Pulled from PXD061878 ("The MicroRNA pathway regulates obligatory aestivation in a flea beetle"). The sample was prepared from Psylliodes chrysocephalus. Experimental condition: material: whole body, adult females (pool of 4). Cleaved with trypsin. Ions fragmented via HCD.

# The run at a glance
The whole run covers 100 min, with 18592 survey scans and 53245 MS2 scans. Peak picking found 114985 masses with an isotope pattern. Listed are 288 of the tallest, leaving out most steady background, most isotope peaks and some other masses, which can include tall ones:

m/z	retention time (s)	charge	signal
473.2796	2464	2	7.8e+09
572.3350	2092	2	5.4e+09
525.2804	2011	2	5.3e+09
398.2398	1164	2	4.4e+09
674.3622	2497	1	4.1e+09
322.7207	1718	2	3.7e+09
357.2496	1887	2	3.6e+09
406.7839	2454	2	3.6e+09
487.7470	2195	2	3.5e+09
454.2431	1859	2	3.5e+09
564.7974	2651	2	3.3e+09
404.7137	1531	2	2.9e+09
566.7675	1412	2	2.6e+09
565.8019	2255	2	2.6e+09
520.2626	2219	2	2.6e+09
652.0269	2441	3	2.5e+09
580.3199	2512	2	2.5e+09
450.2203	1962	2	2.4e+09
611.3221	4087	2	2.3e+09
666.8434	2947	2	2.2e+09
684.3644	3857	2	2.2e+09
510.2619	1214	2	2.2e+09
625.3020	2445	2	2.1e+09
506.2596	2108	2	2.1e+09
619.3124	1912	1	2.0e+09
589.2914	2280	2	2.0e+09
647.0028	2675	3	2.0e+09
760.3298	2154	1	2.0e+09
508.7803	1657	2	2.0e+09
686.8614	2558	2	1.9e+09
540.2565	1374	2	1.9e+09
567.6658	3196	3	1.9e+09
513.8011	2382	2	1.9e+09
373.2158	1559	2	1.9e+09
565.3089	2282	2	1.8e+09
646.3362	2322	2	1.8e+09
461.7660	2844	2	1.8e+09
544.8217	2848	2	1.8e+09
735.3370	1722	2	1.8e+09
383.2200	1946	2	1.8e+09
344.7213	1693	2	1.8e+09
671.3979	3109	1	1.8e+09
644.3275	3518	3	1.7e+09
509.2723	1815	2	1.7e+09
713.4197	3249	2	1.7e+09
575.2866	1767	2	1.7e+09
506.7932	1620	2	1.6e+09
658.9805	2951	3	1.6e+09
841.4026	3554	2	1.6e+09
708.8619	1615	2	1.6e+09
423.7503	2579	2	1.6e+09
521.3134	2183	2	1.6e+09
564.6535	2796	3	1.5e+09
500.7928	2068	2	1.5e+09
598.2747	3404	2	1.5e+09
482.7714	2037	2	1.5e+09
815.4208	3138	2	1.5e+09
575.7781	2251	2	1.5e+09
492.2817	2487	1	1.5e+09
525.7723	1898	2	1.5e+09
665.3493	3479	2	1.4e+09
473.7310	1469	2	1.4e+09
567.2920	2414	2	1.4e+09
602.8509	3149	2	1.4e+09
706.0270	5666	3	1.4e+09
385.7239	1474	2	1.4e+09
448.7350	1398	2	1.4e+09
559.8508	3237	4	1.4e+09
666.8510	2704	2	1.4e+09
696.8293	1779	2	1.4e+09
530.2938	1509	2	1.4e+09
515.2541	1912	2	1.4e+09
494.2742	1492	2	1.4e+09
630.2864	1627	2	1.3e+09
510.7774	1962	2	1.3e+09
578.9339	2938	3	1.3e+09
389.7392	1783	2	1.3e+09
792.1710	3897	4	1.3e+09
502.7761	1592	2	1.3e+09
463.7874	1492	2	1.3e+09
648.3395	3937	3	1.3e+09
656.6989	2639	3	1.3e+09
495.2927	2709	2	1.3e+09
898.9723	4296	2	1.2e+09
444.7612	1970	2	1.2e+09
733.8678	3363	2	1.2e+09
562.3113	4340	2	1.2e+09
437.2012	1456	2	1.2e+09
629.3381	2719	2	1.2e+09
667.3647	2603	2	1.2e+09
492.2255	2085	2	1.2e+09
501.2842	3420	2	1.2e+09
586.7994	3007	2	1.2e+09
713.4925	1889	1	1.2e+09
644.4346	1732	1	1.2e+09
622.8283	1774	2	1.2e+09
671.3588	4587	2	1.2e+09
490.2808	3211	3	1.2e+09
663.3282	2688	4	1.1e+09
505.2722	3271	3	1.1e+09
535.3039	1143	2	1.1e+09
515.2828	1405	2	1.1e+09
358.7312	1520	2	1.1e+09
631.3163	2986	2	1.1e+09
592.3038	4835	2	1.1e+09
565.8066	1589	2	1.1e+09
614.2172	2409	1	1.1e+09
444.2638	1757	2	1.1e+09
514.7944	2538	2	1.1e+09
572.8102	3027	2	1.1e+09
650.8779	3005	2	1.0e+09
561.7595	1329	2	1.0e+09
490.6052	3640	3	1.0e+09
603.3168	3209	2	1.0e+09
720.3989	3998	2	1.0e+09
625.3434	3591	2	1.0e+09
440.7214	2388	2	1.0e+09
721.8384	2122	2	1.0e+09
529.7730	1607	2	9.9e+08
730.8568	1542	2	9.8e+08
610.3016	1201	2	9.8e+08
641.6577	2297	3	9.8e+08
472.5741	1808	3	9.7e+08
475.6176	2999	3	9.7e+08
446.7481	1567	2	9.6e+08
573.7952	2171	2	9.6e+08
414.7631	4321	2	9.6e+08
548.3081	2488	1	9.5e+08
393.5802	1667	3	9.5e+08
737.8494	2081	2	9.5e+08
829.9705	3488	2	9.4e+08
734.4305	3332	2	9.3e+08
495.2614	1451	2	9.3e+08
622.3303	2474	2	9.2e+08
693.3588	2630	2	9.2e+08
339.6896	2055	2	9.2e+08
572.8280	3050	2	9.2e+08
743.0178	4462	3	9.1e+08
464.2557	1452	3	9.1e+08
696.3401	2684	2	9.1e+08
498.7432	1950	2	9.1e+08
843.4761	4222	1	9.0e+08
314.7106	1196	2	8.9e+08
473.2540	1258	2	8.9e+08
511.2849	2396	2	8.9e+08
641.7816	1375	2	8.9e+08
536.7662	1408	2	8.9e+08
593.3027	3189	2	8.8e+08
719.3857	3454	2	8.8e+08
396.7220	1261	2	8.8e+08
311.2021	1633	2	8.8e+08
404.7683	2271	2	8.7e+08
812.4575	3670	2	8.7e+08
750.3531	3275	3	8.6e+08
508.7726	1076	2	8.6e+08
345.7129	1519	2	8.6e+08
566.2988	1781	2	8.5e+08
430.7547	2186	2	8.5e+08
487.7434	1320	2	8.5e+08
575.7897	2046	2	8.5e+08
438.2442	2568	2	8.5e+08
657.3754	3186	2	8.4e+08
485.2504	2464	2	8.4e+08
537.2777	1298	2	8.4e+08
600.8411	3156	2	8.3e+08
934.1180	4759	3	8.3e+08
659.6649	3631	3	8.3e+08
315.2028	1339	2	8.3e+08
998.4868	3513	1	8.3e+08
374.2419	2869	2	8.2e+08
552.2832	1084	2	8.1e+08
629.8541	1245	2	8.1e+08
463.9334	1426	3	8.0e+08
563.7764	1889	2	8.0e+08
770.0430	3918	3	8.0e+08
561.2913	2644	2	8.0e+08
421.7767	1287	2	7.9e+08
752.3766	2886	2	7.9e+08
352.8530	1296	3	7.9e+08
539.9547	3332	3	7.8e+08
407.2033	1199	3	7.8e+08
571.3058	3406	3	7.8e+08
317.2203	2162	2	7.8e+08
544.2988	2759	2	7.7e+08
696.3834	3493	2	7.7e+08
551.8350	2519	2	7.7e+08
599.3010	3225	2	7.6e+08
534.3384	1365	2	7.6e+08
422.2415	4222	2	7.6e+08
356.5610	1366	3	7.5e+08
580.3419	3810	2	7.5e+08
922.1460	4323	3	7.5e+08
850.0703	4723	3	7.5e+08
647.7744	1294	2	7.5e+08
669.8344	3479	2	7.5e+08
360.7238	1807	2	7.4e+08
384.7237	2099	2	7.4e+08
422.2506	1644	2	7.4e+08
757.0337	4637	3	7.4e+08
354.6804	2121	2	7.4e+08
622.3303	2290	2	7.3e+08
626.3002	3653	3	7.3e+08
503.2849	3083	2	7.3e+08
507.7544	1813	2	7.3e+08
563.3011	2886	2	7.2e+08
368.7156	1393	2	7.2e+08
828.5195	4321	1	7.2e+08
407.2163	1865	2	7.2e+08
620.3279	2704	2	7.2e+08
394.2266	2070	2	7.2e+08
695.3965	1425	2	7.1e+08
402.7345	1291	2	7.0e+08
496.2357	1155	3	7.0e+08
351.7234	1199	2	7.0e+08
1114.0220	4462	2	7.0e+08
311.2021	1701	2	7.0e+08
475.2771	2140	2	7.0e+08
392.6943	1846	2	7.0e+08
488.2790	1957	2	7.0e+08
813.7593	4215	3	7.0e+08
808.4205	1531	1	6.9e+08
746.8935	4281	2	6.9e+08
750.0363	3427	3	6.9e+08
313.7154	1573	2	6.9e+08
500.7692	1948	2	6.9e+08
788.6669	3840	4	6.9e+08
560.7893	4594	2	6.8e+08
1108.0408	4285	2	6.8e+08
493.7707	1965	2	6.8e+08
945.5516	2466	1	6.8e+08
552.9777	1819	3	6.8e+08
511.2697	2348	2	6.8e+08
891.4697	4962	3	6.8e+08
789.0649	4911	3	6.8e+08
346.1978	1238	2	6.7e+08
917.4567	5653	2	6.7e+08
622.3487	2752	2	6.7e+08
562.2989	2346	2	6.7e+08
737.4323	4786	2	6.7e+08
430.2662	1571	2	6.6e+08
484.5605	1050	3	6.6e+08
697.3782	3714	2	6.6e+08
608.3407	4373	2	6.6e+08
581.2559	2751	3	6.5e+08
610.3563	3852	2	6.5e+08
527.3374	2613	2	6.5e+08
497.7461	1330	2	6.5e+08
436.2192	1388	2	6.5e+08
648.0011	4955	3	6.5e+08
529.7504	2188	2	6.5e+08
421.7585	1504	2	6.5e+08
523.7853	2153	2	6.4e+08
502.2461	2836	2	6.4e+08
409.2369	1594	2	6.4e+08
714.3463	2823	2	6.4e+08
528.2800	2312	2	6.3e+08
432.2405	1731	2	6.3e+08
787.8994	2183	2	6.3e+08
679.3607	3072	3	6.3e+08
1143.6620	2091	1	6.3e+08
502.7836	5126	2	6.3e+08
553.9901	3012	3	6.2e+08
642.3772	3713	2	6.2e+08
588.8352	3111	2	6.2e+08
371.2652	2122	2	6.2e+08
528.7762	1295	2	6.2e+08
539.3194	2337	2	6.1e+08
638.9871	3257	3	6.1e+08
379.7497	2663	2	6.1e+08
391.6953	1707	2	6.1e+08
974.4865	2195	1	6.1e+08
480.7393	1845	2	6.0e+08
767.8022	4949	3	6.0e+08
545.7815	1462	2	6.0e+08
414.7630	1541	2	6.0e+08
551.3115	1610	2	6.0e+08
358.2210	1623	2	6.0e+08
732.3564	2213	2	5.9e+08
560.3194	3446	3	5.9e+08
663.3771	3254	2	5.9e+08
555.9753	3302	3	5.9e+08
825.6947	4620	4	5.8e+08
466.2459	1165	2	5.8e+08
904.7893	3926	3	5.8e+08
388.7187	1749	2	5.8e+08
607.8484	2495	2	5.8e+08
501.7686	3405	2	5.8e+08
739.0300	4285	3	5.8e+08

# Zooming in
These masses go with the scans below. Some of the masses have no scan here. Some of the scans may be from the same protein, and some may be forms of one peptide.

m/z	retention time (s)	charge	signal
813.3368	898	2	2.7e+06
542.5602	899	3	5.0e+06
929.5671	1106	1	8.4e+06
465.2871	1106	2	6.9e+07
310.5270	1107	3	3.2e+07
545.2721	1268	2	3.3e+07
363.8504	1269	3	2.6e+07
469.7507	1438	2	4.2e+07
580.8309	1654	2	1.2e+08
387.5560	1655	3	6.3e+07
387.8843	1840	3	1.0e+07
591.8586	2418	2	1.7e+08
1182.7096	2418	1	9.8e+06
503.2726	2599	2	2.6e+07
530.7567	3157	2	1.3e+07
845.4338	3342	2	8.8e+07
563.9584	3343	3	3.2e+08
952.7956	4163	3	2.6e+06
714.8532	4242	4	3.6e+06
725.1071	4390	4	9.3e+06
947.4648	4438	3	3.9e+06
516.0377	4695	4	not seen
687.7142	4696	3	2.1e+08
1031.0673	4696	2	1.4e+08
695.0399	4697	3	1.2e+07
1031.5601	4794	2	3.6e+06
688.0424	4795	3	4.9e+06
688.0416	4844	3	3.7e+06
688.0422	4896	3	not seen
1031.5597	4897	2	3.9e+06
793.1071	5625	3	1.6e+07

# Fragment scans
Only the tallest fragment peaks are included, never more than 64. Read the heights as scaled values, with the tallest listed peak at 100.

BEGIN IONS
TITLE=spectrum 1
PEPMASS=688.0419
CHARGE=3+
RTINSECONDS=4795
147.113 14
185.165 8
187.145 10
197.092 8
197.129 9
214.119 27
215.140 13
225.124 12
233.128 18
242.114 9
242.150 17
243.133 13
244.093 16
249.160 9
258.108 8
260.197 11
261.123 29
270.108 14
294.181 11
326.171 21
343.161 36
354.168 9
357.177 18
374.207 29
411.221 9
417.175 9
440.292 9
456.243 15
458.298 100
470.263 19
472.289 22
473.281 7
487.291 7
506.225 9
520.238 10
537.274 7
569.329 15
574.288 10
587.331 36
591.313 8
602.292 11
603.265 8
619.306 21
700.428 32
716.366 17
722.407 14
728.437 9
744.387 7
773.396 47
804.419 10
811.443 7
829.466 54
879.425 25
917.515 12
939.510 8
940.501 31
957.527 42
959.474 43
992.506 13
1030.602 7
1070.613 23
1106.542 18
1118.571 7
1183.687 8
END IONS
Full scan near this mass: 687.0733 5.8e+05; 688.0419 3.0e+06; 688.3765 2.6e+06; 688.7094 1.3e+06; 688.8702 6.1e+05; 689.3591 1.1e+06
Proposed sequence: VNEIYPYLLQELQ(+0.98)PTLK
Confidence: 99%
Protein: Cytochrome c oxidase subunit 5A, mitochondrial (PSYICH_LOCUS12015, A0A9P0GJI6)
Peak labels:
458.298: y4
829.466: y7
957.527: y8
343.161: b3
587.331: y5
700.428: y6
940.501: y8-NH3
374.207: internal-IYP
261.123: internal-YP
214.119: b2
879.425: b7
1070.613: y9
619.306: b5
470.263: y8-H2O^2+
233.128: internal-YP-CO
357.177: internal-NEI
716.366: b6
242.150: internal-LQ
244.093: internal-NE
569.329: y5-H2O
456.243: b4
147.113: y1
722.407: y12^2+
243.133: internal-EI
992.506: b8
215.140: internal-TL
225.124: internal-EI-H2O
260.197: y2
602.292: b5-NH3
520.238: internal-NEIY
187.145: internal-TL-CO
440.292: y4-H2O
197.129: internal-TL-H2O
939.510: y8-H2O
591.313: a5
258.108: internal-QE
1183.687: y10
197.092: b2-NH3
487.291: internal-PYLL
537.274: internal-IYPY

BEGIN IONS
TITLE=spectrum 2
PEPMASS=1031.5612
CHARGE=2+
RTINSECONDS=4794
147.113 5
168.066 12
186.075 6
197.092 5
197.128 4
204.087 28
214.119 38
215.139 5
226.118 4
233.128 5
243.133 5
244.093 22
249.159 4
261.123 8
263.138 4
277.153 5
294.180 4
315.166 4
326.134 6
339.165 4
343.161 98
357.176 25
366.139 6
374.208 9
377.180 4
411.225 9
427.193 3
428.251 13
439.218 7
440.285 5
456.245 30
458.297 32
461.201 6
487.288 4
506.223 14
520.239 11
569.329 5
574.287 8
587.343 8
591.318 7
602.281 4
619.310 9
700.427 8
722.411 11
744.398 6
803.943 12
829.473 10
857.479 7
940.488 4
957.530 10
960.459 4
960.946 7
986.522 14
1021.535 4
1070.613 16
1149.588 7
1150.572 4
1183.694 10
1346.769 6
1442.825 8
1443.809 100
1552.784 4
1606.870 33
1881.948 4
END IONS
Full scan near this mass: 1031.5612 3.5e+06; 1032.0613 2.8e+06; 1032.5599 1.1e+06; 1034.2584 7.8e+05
The same neutral mass as scan 1, in a different charge state and at about the same time. Recurring here: scan 1's y4, y5, y6, y7, y8, y9, y10 and y12^2+.
Proposed sequence: VNEIYPYLLQELQ(+0.98)PTLK
Confidence: 99%
Protein: Cytochrome c oxidase subunit 5A, mitochondrial (PSYICH_LOCUS12015, A0A9P0GJI6)
Peak labels:
1443.809: y12
343.161: b3
214.119: b2
1606.870: y13
458.297: y4
456.245: b4
357.176: internal-NEI
244.093: internal-NE
1070.613: y9
428.251: a4
803.943: y13^2+
722.411: y12^2+
520.239: internal-NEIY
957.530: y8
829.473: y7
1183.694: y10
374.208: internal-IYP
619.310: b5
587.343: y5
261.123: internal-YP
700.427: y6
591.318: a5
439.218: b4-NH3
326.134: b3-NH3
1346.769: y11
744.398: internal-PYLLQE
233.128: internal-YP-CO
243.133: internal-EI
569.329: y5-H2O
147.113: y1
215.139: internal-TL
197.092: b2-NH3
440.285: y4-H2O
277.153: internal-IY
940.488: y8-NH3
197.128: internal-TL-H2O
339.165: internal-NEI-H2O
315.166: a3
602.281: b5-NH3
249.159: internal-IY-CO

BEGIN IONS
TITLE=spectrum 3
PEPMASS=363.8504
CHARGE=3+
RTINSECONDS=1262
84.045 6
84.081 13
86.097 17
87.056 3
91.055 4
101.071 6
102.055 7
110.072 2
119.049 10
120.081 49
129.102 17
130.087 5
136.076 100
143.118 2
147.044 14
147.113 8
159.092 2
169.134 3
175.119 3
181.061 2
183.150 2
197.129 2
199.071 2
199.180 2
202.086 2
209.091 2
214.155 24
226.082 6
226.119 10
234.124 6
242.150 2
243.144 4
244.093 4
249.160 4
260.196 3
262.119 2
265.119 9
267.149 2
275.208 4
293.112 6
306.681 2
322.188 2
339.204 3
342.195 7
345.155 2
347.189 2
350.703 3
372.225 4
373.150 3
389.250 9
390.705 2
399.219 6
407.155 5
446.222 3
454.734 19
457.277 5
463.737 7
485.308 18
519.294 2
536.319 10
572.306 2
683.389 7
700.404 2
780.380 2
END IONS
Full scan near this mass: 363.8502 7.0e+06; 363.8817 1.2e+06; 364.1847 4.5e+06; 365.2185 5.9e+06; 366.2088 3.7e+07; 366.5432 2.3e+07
Proposed sequence: YENFFNKK
Confidence: 99%
Protein: Cytochrome c oxidase subunit 5A, mitochondrial (PSYICH_LOCUS12015, A0A9P0GJI6)
Peak labels:
136.076: imm Y
120.081: imm F
454.734: y7-H2O^2+
129.102: y1-H2O
84.081: imm K-NH3
536.319: y4
265.119: a2
389.250: y3
147.113: y1
463.737: y7^2+
683.389: y5
102.055: imm E
342.195: y5^2+
293.112: b2
226.082: internal-EN-H2O
84.045: imm E-H2O
234.124: internal-NF-CO
399.219: y6^2+
407.155: b3
130.087: y1-NH3
275.208: y2
372.225: y3-NH3
243.144: internal-NK
244.093: internal-EN
87.056: imm N
262.119: internal-NF
390.705: y6-NH3^2+
519.294: y4-NH3

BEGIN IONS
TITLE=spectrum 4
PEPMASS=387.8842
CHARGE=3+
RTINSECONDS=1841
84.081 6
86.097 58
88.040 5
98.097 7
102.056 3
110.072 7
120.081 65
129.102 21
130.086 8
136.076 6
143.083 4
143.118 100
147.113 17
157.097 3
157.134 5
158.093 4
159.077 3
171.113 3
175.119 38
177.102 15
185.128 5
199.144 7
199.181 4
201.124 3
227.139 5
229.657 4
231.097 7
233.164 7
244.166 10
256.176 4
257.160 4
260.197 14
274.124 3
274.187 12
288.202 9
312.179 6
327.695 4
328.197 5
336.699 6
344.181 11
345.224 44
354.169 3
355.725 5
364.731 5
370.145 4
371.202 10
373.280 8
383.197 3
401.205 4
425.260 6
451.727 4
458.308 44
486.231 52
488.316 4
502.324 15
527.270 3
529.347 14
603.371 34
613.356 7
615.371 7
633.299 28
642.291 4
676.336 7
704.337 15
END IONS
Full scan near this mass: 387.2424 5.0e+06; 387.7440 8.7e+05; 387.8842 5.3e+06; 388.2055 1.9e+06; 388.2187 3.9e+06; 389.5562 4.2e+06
Proposed sequence: RVN(+0.98)DFALAVR
Confidence: 90%
Protein: Cytochrome c oxidase subunit 5A, mitochondrial (PSYICH_LOCUS12015, A0A9P0GJI6)
Peak labels:
143.118: internal-AV-CO
120.081: b2-NH3^2+
86.097: imm L/I
486.231: b4
345.224: y3
458.308: y4
175.119: y1
633.299: b5
704.337: b6
177.102: b3-H2O^2+
529.347: y5
274.187: y2
371.202: b3
676.336: a6
157.134: internal-AL-CO
328.197: y3-NH3
185.128: internal-AL
88.040: imm D
158.093: y1-NH3
229.657: y4^2+
256.176: b2
257.160: y2-NH3
171.113: internal-AV

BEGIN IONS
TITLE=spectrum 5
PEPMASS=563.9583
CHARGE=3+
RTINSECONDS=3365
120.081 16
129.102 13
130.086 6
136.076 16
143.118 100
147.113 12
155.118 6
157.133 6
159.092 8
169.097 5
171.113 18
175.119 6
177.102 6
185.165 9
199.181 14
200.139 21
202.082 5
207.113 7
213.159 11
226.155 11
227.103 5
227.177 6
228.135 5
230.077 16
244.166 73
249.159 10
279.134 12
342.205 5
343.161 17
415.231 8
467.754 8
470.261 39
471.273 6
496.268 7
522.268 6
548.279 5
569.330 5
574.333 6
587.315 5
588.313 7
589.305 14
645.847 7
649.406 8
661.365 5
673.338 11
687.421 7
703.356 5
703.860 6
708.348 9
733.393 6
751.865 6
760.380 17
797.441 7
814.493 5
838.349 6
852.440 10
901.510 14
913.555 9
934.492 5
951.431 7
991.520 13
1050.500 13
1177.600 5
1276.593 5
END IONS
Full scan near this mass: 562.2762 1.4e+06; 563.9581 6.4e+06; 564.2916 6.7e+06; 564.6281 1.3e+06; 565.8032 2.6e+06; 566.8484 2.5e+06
Proposed sequence: GINDLWGHDLVPEPK
Confidence: 99%
Protein: Cytochrome c oxidase subunit 5A, mitochondrial (PSYICH_LOCUS12015, A0A9P0GJI6)
Peak labels:
143.118: a2
244.166: y2
470.261: y4
200.139: internal-IN-CO
171.113: b2
760.380: y13^2+
343.161: internal-IND
230.077: internal-ND
589.305: y10^2+
129.102: y1-H2O
991.520: y9
147.113: y1
213.159: internal-LV
226.155: y2-H2O
185.165: internal-LV-CO
159.092: imm W
467.754: y8^2+
797.441: y7
496.268: y9^2+
645.847: y11^2+
751.865: y13-NH3^2+
703.860: y12^2+ M+1
130.086: y1-NH3
228.135: internal-IN
227.103: internal-PE
1177.600: y10
569.330: y5
202.082: internal-ND-CO
703.356: y12^2+
934.492: y8

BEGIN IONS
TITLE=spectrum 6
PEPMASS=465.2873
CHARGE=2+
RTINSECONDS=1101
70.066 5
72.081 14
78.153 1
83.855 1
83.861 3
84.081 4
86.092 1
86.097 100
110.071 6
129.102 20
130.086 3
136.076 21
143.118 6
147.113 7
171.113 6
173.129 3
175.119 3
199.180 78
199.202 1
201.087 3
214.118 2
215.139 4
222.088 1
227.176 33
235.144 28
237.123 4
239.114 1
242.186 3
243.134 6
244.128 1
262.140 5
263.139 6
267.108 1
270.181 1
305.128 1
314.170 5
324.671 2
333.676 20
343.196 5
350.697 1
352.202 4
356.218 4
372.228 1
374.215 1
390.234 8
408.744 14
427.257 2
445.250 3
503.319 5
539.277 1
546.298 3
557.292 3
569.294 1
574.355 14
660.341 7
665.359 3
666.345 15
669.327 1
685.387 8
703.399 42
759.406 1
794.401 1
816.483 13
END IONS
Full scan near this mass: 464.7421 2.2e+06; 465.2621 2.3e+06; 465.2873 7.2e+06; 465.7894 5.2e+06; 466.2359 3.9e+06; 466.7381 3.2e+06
Proposed sequence: ILEAIKDK
Confidence: 99%
Protein: Cytochrome c oxidase subunit 5A, mitochondrial (PSYICH_LOCUS12015, A0A9P0GJI6)
Peak labels:
86.097: imm L/I
199.180: a2
703.399: y6
227.176: b2
129.102: y1-H2O
408.744: y7^2+
574.355: y5
816.483: y7
390.234: y3
685.387: y6-H2O
147.113: y1
243.134: internal-LE
503.319: y4
343.196: y6-H2O^2+
262.140: y2
314.170: internal-LEA
84.081: imm K-NH3
356.218: b3
215.139: internal-LE-CO
352.202: y6^2+
130.086: y1-NH3
201.087: internal-EA
242.186: internal-IK
427.257: b4
372.228: y3-H2O
244.128: y2-H2O
Probably co-isolated: GLVNTAAGAR [z=2] - b2 171.113, y1 175.119, b3 270.181, y4 374.215, y5 445.250, y6 546.298, y7 660.341, y8 759.406

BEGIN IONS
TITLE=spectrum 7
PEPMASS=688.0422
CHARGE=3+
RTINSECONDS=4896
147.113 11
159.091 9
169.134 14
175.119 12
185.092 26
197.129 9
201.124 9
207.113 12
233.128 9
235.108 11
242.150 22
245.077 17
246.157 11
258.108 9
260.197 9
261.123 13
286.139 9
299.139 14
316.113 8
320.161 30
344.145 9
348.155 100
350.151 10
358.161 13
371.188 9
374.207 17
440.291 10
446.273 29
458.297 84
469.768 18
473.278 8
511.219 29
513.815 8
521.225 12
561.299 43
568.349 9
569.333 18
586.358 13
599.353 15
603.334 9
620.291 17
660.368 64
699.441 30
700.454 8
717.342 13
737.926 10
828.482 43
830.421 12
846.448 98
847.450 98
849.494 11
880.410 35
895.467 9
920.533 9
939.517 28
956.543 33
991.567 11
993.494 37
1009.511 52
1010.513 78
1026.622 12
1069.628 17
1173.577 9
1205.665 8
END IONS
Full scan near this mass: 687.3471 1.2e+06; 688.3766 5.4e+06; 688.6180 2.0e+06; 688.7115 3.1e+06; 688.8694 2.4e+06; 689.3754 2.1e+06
The same precursor as scan 1, but 2 min later. A modification may sit on another residue here, which would move the fragments between the two sites. Shared peaks include that scan's y1, y2 and y4.
Proposed sequence: VN(+0.98)EIYPYLLQELQPTLK
Confidence: 98%
Protein: Cytochrome c oxidase subunit 5A, mitochondrial (PSYICH_LOCUS12015, A0A9P0GJI6)
Peak labels:
458.297: y4
828.482: y7
993.494: b8
880.410: b7
956.543: y8
699.441: y6
939.517: y8-NH3
569.333: y5-NH3
469.768: y8-H2O^2+
374.207: internal-IYP
620.291: b5
1069.628: y9
586.358: y5
358.161: internal-N(+0.98)EI
717.342: b6
521.225: internal-N(+0.98)EIY
147.113: y1
440.291: y4-H2O
568.349: y5-H2O
260.197: y2
344.145: b3

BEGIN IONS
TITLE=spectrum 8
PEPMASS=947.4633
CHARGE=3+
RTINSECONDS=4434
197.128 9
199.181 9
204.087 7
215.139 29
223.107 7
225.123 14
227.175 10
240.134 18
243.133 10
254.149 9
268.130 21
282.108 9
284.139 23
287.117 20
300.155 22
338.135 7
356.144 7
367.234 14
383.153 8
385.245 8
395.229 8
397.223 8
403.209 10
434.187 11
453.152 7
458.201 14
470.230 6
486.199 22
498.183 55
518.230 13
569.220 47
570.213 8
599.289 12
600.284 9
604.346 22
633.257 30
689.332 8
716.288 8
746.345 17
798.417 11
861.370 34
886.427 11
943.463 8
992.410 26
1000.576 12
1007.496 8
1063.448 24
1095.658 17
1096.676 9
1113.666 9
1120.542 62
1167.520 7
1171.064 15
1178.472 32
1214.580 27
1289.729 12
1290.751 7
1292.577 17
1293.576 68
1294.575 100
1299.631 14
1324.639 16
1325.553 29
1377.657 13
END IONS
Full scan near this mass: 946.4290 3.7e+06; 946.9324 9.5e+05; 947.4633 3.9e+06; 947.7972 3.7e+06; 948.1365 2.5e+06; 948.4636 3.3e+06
Proposed sequence: ELGLSTPEELGFDKPELHVESVFHM
Confidence: 90%
Protein: Cytochrome c oxidase subunit 5A, mitochondrial (PSYICH_LOCUS12015, A0A9P0GJI6)
Peak labels:
1120.542: y19^2+
215.139: a2
1214.580: y21^2+
300.155: b3
287.117: y2
1324.639: y11
1171.064: y20^2+
1299.631: y23^2+
225.123: b2-H2O
886.427: y15^2+
434.187: y3
243.133: b2
395.229: b4-H2O
1007.496: y17^2+
338.135: internal-PEE-H2O
356.144: internal-PEE

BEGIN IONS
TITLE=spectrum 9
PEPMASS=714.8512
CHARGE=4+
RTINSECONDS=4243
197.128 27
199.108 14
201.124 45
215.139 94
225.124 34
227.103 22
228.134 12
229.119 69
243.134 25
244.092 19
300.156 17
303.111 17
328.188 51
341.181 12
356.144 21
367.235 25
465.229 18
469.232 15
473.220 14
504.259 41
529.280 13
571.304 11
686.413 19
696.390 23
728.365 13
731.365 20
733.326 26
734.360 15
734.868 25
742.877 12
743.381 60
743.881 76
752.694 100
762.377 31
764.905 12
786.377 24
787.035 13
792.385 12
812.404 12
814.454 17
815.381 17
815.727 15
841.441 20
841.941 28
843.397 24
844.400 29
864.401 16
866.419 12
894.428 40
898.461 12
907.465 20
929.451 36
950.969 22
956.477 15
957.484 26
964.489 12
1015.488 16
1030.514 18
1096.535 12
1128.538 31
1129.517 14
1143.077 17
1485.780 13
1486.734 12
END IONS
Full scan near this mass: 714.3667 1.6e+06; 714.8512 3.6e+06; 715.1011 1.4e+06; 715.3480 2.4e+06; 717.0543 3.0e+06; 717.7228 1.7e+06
Against scan 8, the neutral mass is about 16.01 Da heavier. The peaks in common include scan 8's b2 and b3. Moved by the same mass, divided by the ion's charge: scan 8's y15^2+ to 894.428, y17^2+ to 1015.488, y19^2+ to 1128.538.
Proposed sequence: ELGLSTPEELGFDKPELHVESVFHM(+15.99)
Confidence: 95%
Protein: Cytochrome c oxidase subunit 5A, mitochondrial (PSYICH_LOCUS12015, A0A9P0GJI6)
Peak labels:
752.694: y19^3+
215.139: a2
894.428: y15^2+
225.124: b2-H2O
1128.538: y19^2+
734.868: y12^2+
243.134: b2
786.377: y20^3+
950.969: y16^2+
356.144: internal-PEE
300.156: b3
815.381: y21^3+
303.111: y2
864.401: y7
1015.488: y17^2+
469.232: internal-PEEL
792.385: y13^2+
341.181: internal-DKP
1096.535: y9-H2O

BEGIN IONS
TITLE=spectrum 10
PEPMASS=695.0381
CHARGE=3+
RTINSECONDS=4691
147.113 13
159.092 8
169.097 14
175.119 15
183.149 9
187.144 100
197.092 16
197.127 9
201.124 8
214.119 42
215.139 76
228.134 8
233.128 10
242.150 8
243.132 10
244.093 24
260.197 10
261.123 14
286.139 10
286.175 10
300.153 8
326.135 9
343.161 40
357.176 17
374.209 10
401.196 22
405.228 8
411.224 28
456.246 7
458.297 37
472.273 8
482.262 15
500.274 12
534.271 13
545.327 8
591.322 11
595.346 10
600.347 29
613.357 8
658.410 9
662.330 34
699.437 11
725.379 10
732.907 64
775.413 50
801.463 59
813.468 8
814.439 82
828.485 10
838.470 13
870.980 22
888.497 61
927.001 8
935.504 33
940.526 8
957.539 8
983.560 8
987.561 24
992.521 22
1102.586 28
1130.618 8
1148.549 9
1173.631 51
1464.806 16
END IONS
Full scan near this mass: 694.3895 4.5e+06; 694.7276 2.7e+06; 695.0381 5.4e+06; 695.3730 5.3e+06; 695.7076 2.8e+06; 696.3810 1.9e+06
Compared with scan 2, this peptide measures about 20.98 Da heavier. Shared peaks include scan 2's b2, b3, b4, y1 and y4. Shifted by that mass, divided by the ion's charge: scan 2's y12 to 1464.806, y12^2+ to 732.907, y13^2+ to 814.439.
Proposed sequence: VNEIYPYLLQELQPTLK plus a sodium ion in place of a proton (+21.982 Da), site not determined
Confidence: 90%
Protein: Cytochrome c oxidase subunit 5A, mitochondrial (PSYICH_LOCUS12015, A0A9P0GJI6)
Peak labels:
814.439: y13^2+
732.907: y12^2+
214.119: b2
343.161: b3
458.297: y4
935.504: y15^2+
870.980: y14^2+
357.176: internal-NEI
197.092: b2-NH3
1464.806: y12
147.113: y1
699.437: y6
260.197: y2
374.209: internal-IYP
326.135: b3-NH3
456.246: b4

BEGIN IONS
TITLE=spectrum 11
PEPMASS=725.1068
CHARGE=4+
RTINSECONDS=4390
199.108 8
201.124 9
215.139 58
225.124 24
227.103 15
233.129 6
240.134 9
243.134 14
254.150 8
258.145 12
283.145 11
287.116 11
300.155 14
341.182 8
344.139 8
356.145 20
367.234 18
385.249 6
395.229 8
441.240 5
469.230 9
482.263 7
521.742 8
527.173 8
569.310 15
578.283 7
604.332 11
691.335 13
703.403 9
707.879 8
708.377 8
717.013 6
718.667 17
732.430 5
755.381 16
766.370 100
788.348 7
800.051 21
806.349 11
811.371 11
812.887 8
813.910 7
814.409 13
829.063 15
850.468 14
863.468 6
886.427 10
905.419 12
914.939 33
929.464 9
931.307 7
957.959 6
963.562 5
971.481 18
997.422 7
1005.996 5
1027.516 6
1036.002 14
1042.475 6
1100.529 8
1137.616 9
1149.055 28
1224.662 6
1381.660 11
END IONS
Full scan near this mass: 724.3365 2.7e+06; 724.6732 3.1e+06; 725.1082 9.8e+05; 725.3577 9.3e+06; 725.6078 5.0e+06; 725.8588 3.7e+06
Compared with scan 8, the neutral mass is about 57.03 Da heavier. Recurring here: scan 8's b2 and b3. Shifted by that mass, divided by the ion's charge: scan 8's y2 to 344.139, y11 to 1381.660, y15^2+ to 914.939, y17^2+ to 1036.002, y19^2+ to 1149.055.
Proposed sequence: ELGLSTPEELGFDKPELHVESVFH(+57.02)M
Confidence: 60%
Competing matches: ELGLSTPEELGFDKPELHVE(+57.02)SVFHM (10%)
Localization is not certain.
Protein: Cytochrome c oxidase subunit 5A, mitochondrial (PSYICH_LOCUS12015, A0A9P0GJI6), if the peptide is right
Peak labels, taking the likeliest candidate:
766.370: y19^3+
215.139: a2
914.939: y15^2+
1149.055: y19^2+
225.124: b2-H2O
800.051: y20^3+
356.145: internal-PEE
971.481: y16^2+
755.381: y12^2+
829.063: y21^3+
227.103: internal-PE
300.155: b3
243.134: b2
1036.002: y17^2+
691.335: y11^2+
905.419: y7
258.145: internal-GLS
806.349: y6
1381.660: y11
886.427: y14^2+
240.134: internal-GLS-H2O
201.124: internal-LS
469.230: internal-PEEL
341.182: internal-DKP
395.229: b4-H2O
199.108: internal-TP
344.139: y2
521.742: y8^2+
1100.529: y18^2+
812.887: y13^2+
482.263: b5-H2O
578.283: y9^2+
788.348: y6-H2O
1042.475: y8

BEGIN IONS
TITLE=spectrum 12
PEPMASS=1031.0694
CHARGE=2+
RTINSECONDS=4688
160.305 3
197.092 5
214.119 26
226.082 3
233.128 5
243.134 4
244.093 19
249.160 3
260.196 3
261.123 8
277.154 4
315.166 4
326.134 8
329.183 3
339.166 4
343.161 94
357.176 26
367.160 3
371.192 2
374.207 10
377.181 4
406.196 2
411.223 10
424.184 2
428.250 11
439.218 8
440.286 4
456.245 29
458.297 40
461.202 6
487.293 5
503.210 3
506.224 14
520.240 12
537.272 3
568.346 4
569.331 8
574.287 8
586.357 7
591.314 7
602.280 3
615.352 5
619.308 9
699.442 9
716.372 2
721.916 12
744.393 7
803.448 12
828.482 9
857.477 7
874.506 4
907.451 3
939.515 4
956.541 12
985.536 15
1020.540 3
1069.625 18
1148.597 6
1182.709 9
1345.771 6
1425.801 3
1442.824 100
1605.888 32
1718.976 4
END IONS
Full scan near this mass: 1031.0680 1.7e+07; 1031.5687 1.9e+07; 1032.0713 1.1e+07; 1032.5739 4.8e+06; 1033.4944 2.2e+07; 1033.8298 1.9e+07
Against scan 1, this peptide measures about 0.98 Da lighter. Recurring here: scan 1's b2, b3, b4, b5, y2 and y4. Moved by the same mass: that scan's y5 to 586.357, y6 to 699.442, y7 to 828.482, y8 to 956.541, y9 to 1069.625.
Proposed sequence: VNEIYPYLLQELQPTLK
Confidence: 99%
Protein: Cytochrome c oxidase subunit 5A, mitochondrial (PSYICH_LOCUS12015, A0A9P0GJI6)
Peak labels:
1442.824: y12
343.161: b3
458.297: y4
1605.888: y13
456.245: b4
214.119: b2
357.176: internal-NEI
244.093: internal-NE
1069.625: y9
956.541: y8
721.916: y12^2+
803.448: y13^2+
520.240: internal-NEIY
428.250: a4
374.207: internal-IYP
828.482: y7
699.442: y6
619.308: b5
1182.709: y10
569.331: y5-NH3
439.218: b4-NH3
261.123: internal-YP
326.134: b3-NH3
744.393: internal-PYLLQE
591.314: a5
586.357: y5
1345.771: y11
487.293: internal-PYLL
233.128: internal-YP-CO
615.352: internal-PYLLQ
197.092: b2-NH3
1718.976: y14
568.346: y5-H2O
277.154: internal-IY
440.286: y4-H2O
339.166: internal-NEI-H2O
243.134: internal-EI
939.515: y8-NH3
315.166: a3
1425.801: y12-NH3
602.280: b5-NH3
260.196: y2
249.160: internal-IY-CO
226.082: internal-NE-H2O
537.272: internal-IYPY
424.184: internal-YPY
406.196: internal-EIY
371.192: internal-LQE

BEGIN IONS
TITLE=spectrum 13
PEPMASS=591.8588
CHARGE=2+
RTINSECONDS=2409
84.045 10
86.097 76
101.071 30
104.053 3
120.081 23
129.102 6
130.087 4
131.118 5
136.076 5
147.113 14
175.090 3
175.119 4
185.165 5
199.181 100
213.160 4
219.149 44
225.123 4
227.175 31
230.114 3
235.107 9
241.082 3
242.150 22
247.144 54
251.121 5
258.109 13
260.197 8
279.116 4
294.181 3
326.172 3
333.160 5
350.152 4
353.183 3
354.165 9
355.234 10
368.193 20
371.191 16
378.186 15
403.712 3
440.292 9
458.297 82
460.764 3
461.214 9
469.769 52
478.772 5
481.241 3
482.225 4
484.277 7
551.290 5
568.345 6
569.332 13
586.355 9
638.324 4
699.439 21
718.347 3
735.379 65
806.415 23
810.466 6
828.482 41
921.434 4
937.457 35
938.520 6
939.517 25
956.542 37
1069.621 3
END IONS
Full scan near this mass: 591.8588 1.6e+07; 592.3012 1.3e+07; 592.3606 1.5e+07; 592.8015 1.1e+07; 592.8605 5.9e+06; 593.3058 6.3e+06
Against scan 12, the neutral mass is about 878.42 Da lighter. The peaks in common include that scan's y2, y4, y5, y6, y7, y8 and y9.
Proposed sequence: LLQELQPTLK
Confidence: 99%
Protein: Cytochrome c oxidase subunit 5A, mitochondrial (PSYICH_LOCUS12015, A0A9P0GJI6)
Peak labels:
199.181: a2
458.297: y4
86.097: imm L/I
469.769: y8-H2O^2+
828.482: y7
956.542: y8
227.175: b2
101.071: imm Q
939.517: y8-NH3
242.150: internal-LQ
699.439: y6
371.191: internal-LQE
147.113: y1
258.109: internal-QE
569.332: y5-NH3
84.045: imm E-H2O
355.234: b3
586.355: y5
260.197: y2
484.277: b4
810.466: y7-H2O
129.102: y1-H2O
568.345: y5-H2O
478.772: y8^2+
130.087: y1-NH3
230.114: internal-QE-CO
353.183: internal-LQE-H2O
1069.621: y9

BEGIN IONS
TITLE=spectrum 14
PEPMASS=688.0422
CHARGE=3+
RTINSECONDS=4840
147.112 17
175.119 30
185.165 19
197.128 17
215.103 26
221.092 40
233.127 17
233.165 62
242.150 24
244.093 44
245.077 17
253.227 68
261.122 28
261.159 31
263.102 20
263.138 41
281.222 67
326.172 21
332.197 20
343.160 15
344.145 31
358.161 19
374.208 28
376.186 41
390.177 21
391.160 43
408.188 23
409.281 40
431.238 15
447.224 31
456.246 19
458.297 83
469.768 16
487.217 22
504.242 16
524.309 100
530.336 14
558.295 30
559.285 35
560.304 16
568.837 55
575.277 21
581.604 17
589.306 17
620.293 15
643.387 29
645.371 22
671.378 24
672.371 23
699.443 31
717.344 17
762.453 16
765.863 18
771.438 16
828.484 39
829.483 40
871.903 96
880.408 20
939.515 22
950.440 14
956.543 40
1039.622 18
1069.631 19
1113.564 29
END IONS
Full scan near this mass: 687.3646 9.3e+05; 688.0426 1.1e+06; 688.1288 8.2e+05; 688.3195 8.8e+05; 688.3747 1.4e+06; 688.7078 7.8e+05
The same precursor as scan 7. Shared peaks include scan 7's b6, b7, y1, y4, y6, y7, y8 and y9.
Proposed sequence: VN(+0.98)EIYPYLLQELQPTLK
Confidence: 95%
Protein: Cytochrome c oxidase subunit 5A, mitochondrial (PSYICH_LOCUS12015, A0A9P0GJI6)
Peak labels:
458.297: y4
829.483: y7 M+1
956.543: y8
828.484: y7
344.145: b3
699.443: y6
215.103: b2
939.515: y8-NH3
880.408: b7
1069.631: y9
717.344: b6
147.112: y1
469.768: y8-H2O^2+
620.293: b5

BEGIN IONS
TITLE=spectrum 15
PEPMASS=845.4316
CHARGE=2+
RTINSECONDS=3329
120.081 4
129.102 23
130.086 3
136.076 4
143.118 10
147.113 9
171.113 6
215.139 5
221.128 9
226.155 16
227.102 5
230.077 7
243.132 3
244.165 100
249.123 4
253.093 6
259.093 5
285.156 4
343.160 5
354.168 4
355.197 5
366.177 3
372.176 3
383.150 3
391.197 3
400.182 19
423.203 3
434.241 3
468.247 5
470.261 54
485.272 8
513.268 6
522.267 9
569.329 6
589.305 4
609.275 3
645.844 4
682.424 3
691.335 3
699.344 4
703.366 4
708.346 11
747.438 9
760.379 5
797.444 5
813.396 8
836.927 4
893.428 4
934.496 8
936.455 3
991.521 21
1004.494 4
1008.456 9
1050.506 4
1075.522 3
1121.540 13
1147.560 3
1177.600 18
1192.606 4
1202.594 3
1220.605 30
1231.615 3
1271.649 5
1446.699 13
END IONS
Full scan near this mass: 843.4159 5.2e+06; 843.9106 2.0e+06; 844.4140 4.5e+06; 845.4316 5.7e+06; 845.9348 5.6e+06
Same neutral mass as scan 5, at another charge. The peaks in common include scan 5's y7, y8, y9, y10, y10^2+, y11^2+, y12^2+ and y13^2+.
Proposed sequence: GINDLWGHDLVPEPK
Confidence: 99%
Protein: Cytochrome c oxidase subunit 5A, mitochondrial (PSYICH_LOCUS12015, A0A9P0GJI6)
Peak labels:
244.165: y2
470.261: y4
1220.605: b11
129.102: y1-H2O
991.521: y9
400.182: b4
1177.600: y10
226.155: y2-H2O
1121.540: b10
1446.699: b13
143.118: a2
147.113: y1
1008.456: b9
485.272: a5
934.496: y8
230.077: internal-ND
253.093: internal-HD
569.329: y5
171.113: b2
513.268: b5
343.160: internal-IND
760.379: y13^2+
797.444: y7
227.102: internal-PE
355.197: y3-H2O
589.305: y10^2+
893.428: b8
285.156: b3
645.844: y11^2+
1192.606: a11
699.344: b6
836.927: p-NH3^2+
703.366: y12^2+
366.177: internal-HDL
1202.594: b11-H2O
130.086: y1-NH3

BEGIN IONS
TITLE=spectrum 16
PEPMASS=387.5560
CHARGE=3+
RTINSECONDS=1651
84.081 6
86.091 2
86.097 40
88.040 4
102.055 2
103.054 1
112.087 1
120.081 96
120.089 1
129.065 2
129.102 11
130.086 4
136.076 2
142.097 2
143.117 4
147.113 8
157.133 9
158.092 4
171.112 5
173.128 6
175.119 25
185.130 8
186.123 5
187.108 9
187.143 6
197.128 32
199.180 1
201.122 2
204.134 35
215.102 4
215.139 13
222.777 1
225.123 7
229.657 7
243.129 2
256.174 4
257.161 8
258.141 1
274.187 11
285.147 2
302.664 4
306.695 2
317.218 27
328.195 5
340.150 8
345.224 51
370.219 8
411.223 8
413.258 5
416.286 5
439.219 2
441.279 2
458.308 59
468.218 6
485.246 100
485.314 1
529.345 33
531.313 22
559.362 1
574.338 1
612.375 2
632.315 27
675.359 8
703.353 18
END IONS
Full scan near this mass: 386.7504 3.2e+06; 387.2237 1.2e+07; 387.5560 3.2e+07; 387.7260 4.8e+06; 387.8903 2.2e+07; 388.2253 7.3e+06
Against scan 4, this peptide measures about 0.98 Da lighter. Shared peaks include scan 4's b2, y1, y2, y3, y4, y4^2+ and y5. Moved by the same mass: that scan's b3 to 370.219, b4 to 485.246, b5 to 632.315, b6 to 703.353.
Proposed sequence: RVNDFALAVR
Confidence: 99%
Protein: Cytochrome c oxidase subunit 5A, mitochondrial (PSYICH_LOCUS12015, A0A9P0GJI6)
Peak labels:
485.246: b4
120.081: b2-NH3^2+
458.308: y4
345.224: y3
86.097: imm L/I
529.345: y5
632.315: b5
175.119: y1
703.353: b6
274.187: y2
157.133: internal-AL-CO
370.219: b3
185.130: internal-AL
675.359: a6
257.161: y2-NH3
229.657: y4^2+
468.218: b4-NH3
328.195: y3-NH3
171.112: internal-AV
256.174: b2
158.092: y1-NH3
143.117: internal-AV-CO
88.040: imm D
243.129: b4^2+
441.279: y4-NH3
112.087: imm R-NH3

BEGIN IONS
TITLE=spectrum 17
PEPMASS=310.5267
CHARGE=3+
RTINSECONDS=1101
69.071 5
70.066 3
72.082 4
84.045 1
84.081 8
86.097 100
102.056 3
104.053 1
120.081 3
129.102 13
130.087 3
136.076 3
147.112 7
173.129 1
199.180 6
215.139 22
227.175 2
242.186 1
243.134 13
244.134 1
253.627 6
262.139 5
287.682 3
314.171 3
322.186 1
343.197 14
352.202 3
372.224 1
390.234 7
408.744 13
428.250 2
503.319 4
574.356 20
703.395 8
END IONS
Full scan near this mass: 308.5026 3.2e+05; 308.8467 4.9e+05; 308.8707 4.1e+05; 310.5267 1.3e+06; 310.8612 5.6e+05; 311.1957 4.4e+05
Same neutral mass as scan 6, in a different charge state and at about the same time. Recurring here: scan 6's y1, y2, y3, y4, y5, y6, y6^2+ and y7^2+.
Proposed sequence: ILEAIKDK
Confidence: 99%
Protein: Cytochrome c oxidase subunit 5A, mitochondrial (PSYICH_LOCUS12015, A0A9P0GJI6)
Peak labels:
86.097: imm L/I
215.139: internal-LE-CO
574.356: y5
343.197: y6-H2O^2+
408.744: y7^2+
243.134: internal-LE
129.102: y1-H2O
703.395: y6
84.081: imm K-NH3
390.234: y3
147.112: y1
199.180: a2
262.139: y2
503.319: y4
314.171: internal-LEA
102.056: imm E
352.202: y6^2+
130.087: y1-NH3
287.682: y5^2+
227.175: b2
428.250: internal-AIKD
84.045: imm E-H2O
372.224: y3-H2O
242.186: internal-IK

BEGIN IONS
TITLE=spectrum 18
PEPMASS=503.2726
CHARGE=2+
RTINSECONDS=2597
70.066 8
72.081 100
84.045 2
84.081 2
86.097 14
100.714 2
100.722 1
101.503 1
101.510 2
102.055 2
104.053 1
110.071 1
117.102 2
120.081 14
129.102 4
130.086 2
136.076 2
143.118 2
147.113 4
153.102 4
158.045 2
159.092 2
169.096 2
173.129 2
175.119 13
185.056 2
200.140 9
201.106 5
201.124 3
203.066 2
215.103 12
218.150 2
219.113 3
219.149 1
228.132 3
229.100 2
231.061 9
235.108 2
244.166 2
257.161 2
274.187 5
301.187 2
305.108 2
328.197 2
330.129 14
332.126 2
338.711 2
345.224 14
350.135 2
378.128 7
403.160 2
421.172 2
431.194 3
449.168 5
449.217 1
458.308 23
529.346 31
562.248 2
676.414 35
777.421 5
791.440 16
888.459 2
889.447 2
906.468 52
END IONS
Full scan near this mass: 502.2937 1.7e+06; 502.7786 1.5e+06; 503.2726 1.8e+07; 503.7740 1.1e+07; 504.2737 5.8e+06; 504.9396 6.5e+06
Compared with scan 4, the neutral mass is about 156.10 Da lighter. Recurring here: scan 4's y1, y2, y3, y4 and y5. Moved by the same mass: scan 4's b3 to 215.103 (b2 here), b4 to 330.129 (b3 here).
Proposed sequence: VN(+0.98)DFALAVR
Confidence: 99%
Protein: Cytochrome c oxidase subunit 5A, mitochondrial (PSYICH_LOCUS12015, A0A9P0GJI6)
Peak labels:
72.081: imm V
906.468: y8
676.414: y6
529.346: y5
458.308: y4
791.440: y7
330.129: b3
345.224: y3
120.081: imm F
86.097: imm L/I
175.119: y1
215.103: b2
231.061: internal-N(+0.98)D
378.128: internal-N(+0.98)DF
274.187: y2
449.168: internal-N(+0.98)DFA
219.113: internal-FA
889.447: y8-NH3
338.711: y6^2+
203.066: internal-N(+0.98)D-CO
888.459: y8-H2O
328.197: y3-NH3
257.161: y2-NH3

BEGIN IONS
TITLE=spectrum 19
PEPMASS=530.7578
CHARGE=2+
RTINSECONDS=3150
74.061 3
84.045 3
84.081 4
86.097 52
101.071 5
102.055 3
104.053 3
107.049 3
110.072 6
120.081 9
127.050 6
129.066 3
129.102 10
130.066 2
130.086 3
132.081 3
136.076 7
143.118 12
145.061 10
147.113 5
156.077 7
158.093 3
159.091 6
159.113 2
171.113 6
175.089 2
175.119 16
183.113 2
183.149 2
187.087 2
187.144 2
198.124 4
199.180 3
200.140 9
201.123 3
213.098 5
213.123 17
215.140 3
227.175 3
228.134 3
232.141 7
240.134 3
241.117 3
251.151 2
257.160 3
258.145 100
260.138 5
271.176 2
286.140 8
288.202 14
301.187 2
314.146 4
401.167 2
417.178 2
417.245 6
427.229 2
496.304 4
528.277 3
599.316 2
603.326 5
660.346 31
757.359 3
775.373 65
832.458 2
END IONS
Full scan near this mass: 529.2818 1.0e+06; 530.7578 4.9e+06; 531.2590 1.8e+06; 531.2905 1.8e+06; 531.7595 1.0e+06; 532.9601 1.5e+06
Proposed sequence: (+57.02)-DIDGWEIR
Confidence: 65%
Protein: Cytochrome c oxidase subunit 5A, mitochondrial (PSYICH_LOCUS12015, A0A9P0GJI6), if the peptide is right
Peak labels:
258.145: a2
775.373: y6
86.097: imm L/I
660.346: y5
175.119: y1
288.202: y2
145.061: a1
286.140: b2
417.245: y3
159.091: imm W
603.326: y4
102.055: imm E
84.045: imm E-H2O
757.359: y6-H2O
158.093: y1-NH3
401.167: b3
271.176: y2-NH3

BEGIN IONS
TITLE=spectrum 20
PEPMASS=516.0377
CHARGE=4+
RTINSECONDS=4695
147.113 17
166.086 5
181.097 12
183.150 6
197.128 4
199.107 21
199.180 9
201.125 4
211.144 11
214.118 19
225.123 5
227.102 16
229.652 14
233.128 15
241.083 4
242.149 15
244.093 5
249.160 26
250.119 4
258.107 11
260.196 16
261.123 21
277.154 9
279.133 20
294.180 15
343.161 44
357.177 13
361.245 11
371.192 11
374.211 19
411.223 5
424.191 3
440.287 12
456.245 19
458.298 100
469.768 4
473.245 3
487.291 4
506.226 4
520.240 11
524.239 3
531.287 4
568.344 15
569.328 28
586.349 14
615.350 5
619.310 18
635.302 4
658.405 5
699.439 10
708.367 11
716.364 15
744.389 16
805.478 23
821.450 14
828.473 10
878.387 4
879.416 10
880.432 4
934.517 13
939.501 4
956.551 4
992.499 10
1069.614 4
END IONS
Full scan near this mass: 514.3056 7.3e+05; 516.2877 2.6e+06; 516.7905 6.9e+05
Same neutral mass as scan 12, at another charge and at about the same time. Shared peaks include that scan's b5, y2, y4, y5, y6, y7, y8 and y9.
Proposed sequence: VNEIYPYLLQELQPTLK
Confidence: 99%
Protein: Cytochrome c oxidase subunit 5A, mitochondrial (PSYICH_LOCUS12015, A0A9P0GJI6)
Peak labels:
458.298: y4
343.161: b3
569.328: y5-NH3
249.160: internal-IY-CO
261.123: internal-YP
199.107: internal-PT
214.118: b2
456.245: b4
619.310: b5
147.113: y1
260.196: y2
744.389: internal-PYLLQE
242.149: internal-LQ
233.128: internal-YP-CO
568.344: y5-H2O
716.364: b6
586.349: y5
229.652: y4^2+
357.177: internal-NEI
181.097: internal-PT-H2O
440.287: y4-H2O
371.192: internal-LQE
520.240: internal-NEIY
258.107: internal-QE
361.245: y3
992.499: b8
699.439: y6
879.416: b7
828.473: y7
277.154: internal-IY
244.093: internal-NE
615.350: internal-PYLLQ
469.768: y8-H2O^2+
487.291: internal-PYLL
1069.614: y9
939.501: y8-NH3
956.551: y8

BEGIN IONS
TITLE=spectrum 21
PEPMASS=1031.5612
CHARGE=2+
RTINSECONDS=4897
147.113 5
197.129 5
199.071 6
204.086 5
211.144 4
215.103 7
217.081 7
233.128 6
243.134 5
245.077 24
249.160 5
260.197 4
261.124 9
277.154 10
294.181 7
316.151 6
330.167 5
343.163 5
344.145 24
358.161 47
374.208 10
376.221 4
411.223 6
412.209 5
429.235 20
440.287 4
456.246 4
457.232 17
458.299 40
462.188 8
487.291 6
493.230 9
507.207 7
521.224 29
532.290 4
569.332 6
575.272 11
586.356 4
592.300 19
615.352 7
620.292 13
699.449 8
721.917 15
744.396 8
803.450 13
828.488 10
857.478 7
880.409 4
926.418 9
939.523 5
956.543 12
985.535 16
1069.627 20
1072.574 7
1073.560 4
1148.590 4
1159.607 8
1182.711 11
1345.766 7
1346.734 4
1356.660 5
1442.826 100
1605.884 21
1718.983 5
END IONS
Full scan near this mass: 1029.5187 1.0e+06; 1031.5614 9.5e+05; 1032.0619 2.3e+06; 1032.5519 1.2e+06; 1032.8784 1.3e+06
Same neutral mass as scan 7, in a different charge state and at about the same time. Shared peaks include that scan's b7, y1, y2, y4, y5, y7, y8 and y9.
Proposed sequence: VN(+0.98)EIYPYLLQELQPTLK
Confidence: 98%
Protein: Cytochrome c oxidase subunit 5A, mitochondrial (PSYICH_LOCUS12015, A0A9P0GJI6)
Peak labels:
1442.826: y12
358.161: internal-N(+0.98)EI
458.299: y4
521.224: internal-N(+0.98)EIY
344.145: b3
245.077: internal-N(+0.98)E
1605.884: y13
429.235: a4
1069.627: y9
592.300: a5
457.232: b4
721.917: y12^2+
620.292: b5
803.450: y13^2+
956.543: y8
1182.711: y10
277.154: internal-IY
374.208: internal-IYP
828.488: y7
261.124: internal-YP
744.396: internal-PYLLQE
1345.766: y11
215.103: b2
217.081: internal-N(+0.98)E-CO
615.352: internal-PYLLQ
569.332: y5-NH3
316.151: a3
487.291: internal-PYLL
233.128: internal-YP-CO
147.113: y1
1718.983: y14
249.160: internal-IY-CO
939.523: y8-NH3
243.134: internal-EI
586.356: y5
440.287: y4-H2O
260.197: y2
880.409: b7

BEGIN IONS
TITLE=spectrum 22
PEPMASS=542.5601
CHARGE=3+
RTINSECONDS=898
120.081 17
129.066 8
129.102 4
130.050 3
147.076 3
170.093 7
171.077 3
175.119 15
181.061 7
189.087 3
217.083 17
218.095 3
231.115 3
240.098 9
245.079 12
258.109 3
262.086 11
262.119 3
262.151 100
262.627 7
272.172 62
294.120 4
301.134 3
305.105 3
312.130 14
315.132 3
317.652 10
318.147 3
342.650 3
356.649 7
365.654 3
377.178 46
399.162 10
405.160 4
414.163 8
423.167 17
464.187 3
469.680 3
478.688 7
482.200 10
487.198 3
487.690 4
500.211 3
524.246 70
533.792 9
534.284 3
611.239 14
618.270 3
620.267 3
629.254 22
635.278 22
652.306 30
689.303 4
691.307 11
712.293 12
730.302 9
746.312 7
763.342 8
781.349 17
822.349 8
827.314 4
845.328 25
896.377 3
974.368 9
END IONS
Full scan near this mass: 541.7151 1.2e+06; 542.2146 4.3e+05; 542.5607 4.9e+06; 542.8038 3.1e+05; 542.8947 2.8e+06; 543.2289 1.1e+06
Proposed sequence: SSHSTETDEQFDSR
Confidence: 99%
Protein: Cytochrome c oxidase subunit 5A, mitochondrial (PSYICH_LOCUS12015, A0A9P0GJI6)
Peak labels:
262.151: y2
524.246: y4
377.178: y3
652.306: y5
845.328: b8
635.278: y5-NH3
629.254: b6
423.167: b8^2+
217.083: internal-TD
781.349: y6
120.081: imm F
175.119: y1
611.239: b6-H2O
312.130: b3
712.293: b7-H2O
245.079: internal-DE
399.162: b4
482.200: b5-H2O
317.652: y5-H2O^2+
730.302: b7
974.368: b9
240.098: internal-EQ-H2O
763.342: y6-H2O
414.163: b8-H2O^2+
478.688: b9-H2O^2+
262.627: y4^2+
356.649: b7-H2O^2+
487.690: b9^2+
294.120: b3-H2O
827.314: b8-H2O
500.211: b5
315.132: b6^2+
189.087: internal-ST
147.076: a2
896.377: y7
258.109: internal-EQ
365.654: b7^2+
171.077: internal-ST-H2O

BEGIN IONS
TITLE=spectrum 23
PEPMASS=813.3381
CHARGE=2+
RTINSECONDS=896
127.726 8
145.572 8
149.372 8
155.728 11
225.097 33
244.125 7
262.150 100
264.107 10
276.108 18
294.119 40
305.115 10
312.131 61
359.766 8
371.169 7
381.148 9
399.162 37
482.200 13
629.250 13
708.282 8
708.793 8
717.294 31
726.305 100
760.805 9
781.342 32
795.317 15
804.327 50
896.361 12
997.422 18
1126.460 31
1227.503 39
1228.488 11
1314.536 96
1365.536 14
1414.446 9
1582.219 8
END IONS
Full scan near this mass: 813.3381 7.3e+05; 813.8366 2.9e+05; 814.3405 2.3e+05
Same neutral mass as scan 22, in a different charge state and at about the same time. Shared peaks include that scan's b3, b4, b6, y2, y6 and y7.
Proposed sequence: SSHSTETDEQFDSR
Confidence: 99%
Protein: Cytochrome c oxidase subunit 5A, mitochondrial (PSYICH_LOCUS12015, A0A9P0GJI6)
Peak labels:
726.305: y12^2+
262.150: y2
1314.536: y11
312.131: b3
804.327: p-H2O^2+
294.119: b3-H2O
1227.503: y10
399.162: b4
225.097: internal-SH
781.342: y6
1126.460: y9
717.294: y12-H2O^2+
997.422: y8
629.250: b6
482.200: b5-H2O
896.361: y7
381.148: b4-H2O
760.805: y13-H2O^2+
371.169: a4

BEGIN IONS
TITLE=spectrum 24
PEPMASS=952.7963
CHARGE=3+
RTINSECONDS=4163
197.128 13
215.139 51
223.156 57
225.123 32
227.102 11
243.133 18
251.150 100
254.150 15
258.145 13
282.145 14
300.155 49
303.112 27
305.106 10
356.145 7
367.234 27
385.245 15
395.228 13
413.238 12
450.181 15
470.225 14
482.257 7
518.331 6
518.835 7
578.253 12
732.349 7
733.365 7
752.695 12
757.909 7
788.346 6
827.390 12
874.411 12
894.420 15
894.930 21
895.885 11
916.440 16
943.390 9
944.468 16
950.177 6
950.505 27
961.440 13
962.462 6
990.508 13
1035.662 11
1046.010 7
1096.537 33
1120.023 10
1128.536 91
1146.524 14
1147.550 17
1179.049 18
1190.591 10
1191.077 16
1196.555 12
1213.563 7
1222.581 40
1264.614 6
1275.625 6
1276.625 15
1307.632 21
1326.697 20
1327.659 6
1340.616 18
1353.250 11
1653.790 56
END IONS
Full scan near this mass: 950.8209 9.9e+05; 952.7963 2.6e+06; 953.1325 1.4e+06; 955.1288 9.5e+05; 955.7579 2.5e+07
Same neutral mass as scan 9, at another charge. The peaks in common include scan 9's b2, b3, y2, y15^2+ and y19^2+.
Proposed sequence: ELGLSTPEELGFDKPELHVESVFHM(+15.99)
Confidence: 85%
Competing matches: ELGLSTPEELGFDKPELHVESVFH(+15.99)M (5%)
Localization is not certain.
Protein: Cytochrome c oxidase subunit 5A, mitochondrial (PSYICH_LOCUS12015, A0A9P0GJI6)
Peak labels, taking the likeliest candidate:
251.150: internal-LH
1128.536: y19^2+
223.156: internal-LH-CO
215.139: a2
300.155: b3
1222.581: y21^2+
1096.537: y9-H2O
225.123: b2-H2O
303.112: y2
1307.632: y23^2+
1179.049: y20^2+
243.133: b2
1340.616: y11
1276.625: y11-CH4SO
450.181: y3
894.420: y15^2+
385.245: a4
470.225: internal-DKPE
282.145: b3-H2O
258.145: internal-GLS
395.228: b4-H2O
413.238: b4
227.102: internal-PE
1120.023: y19-NH3^2+
356.145: internal-PEE
482.257: b5-H2O
1213.563: y21-H2O^2+
1275.625: y23-CH4SO^2+

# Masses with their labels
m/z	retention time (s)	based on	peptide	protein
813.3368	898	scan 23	SSHSTETDEQFDSR	Cytochrome c oxidase subunit 5A, mitochondrial (A0A9P0GJI6)
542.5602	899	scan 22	SSHSTETDEQFDSR	Cytochrome c oxidase subunit 5A, mitochondrial (A0A9P0GJI6)
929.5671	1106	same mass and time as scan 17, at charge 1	ILEAIKDK	Cytochrome c oxidase subunit 5A, mitochondrial (A0A9P0GJI6)
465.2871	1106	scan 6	ILEAIKDK	Cytochrome c oxidase subunit 5A, mitochondrial (A0A9P0GJI6)
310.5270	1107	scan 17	ILEAIKDK	Cytochrome c oxidase subunit 5A, mitochondrial (A0A9P0GJI6)
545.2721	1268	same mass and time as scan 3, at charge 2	YENFFNKK	Cytochrome c oxidase subunit 5A, mitochondrial (A0A9P0GJI6)
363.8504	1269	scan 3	YENFFNKK	Cytochrome c oxidase subunit 5A, mitochondrial (A0A9P0GJI6)
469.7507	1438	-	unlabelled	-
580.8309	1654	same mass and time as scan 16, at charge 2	RVNDFALAVR	Cytochrome c oxidase subunit 5A, mitochondrial (A0A9P0GJI6)
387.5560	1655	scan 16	RVNDFALAVR	Cytochrome c oxidase subunit 5A, mitochondrial (A0A9P0GJI6)
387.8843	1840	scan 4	RVN(+0.98)DFALAVR	Cytochrome c oxidase subunit 5A, mitochondrial (A0A9P0GJI6)
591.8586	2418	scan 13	LLQELQPTLK	Cytochrome c oxidase subunit 5A, mitochondrial (A0A9P0GJI6)
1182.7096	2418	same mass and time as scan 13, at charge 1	LLQELQPTLK	Cytochrome c oxidase subunit 5A, mitochondrial (A0A9P0GJI6)
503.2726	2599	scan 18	VN(+0.98)DFALAVR	Cytochrome c oxidase subunit 5A, mitochondrial (A0A9P0GJI6)
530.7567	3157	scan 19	(+57.02)-DIDGWEIR (uncertain)	Cytochrome c oxidase subunit 5A, mitochondrial (A0A9P0GJI6), if the peptide is right
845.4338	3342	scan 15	GINDLWGHDLVPEPK	Cytochrome c oxidase subunit 5A, mitochondrial (A0A9P0GJI6)
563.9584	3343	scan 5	GINDLWGHDLVPEPK	Cytochrome c oxidase subunit 5A, mitochondrial (A0A9P0GJI6)
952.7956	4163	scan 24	ELGLSTPEELGFDKPELHVESVFHM(+15.99) (site uncertain)	Cytochrome c oxidase subunit 5A, mitochondrial (A0A9P0GJI6)
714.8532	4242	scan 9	ELGLSTPEELGFDKPELHVESVFHM(+15.99)	Cytochrome c oxidase subunit 5A, mitochondrial (A0A9P0GJI6)
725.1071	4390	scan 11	ELGLSTPEELGFDKPELHVESVFH(+57.02)M (uncertain)	Cytochrome c oxidase subunit 5A, mitochondrial (A0A9P0GJI6), if the peptide is right
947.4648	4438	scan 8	ELGLSTPEELGFDKPELHVESVFHM	Cytochrome c oxidase subunit 5A, mitochondrial (A0A9P0GJI6)
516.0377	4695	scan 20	VNEIYPYLLQELQPTLK	Cytochrome c oxidase subunit 5A, mitochondrial (A0A9P0GJI6)
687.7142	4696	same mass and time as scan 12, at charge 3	VNEIYPYLLQELQPTLK	Cytochrome c oxidase subunit 5A, mitochondrial (A0A9P0GJI6)
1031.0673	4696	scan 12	VNEIYPYLLQELQPTLK	Cytochrome c oxidase subunit 5A, mitochondrial (A0A9P0GJI6)
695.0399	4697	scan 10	VNEIYPYLLQELQPTLK plus a sodium ion in place of a proton (+21.982 Da), site not determined	Cytochrome c oxidase subunit 5A, mitochondrial (A0A9P0GJI6)
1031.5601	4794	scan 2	VNEIYPYLLQELQ(+0.98)PTLK	Cytochrome c oxidase subunit 5A, mitochondrial (A0A9P0GJI6)
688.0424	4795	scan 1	VNEIYPYLLQELQ(+0.98)PTLK	Cytochrome c oxidase subunit 5A, mitochondrial (A0A9P0GJI6)
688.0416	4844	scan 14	VN(+0.98)EIYPYLLQELQPTLK	Cytochrome c oxidase subunit 5A, mitochondrial (A0A9P0GJI6)
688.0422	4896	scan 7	VN(+0.98)EIYPYLLQELQPTLK	Cytochrome c oxidase subunit 5A, mitochondrial (A0A9P0GJI6)
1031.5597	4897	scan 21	VN(+0.98)EIYPYLLQELQPTLK	Cytochrome c oxidase subunit 5A, mitochondrial (A0A9P0GJI6)
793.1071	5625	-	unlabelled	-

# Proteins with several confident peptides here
- Scans 1, 2, 3, 4, 5, 6, 7, 8, 9, 10, 12, 13, 14, 15, 16, 17, 18, 20, 21, 22, 23 and 24: 9 peptides of Cytochrome c oxidase subunit 5A, mitochondrial (PSYICH_LOCUS12015, A0A9P0GJI6). These scans cover residues 32-53, 63-77, 88-105 and 110-151 of its 151 residues. Scans 11 and 19 may belong here too.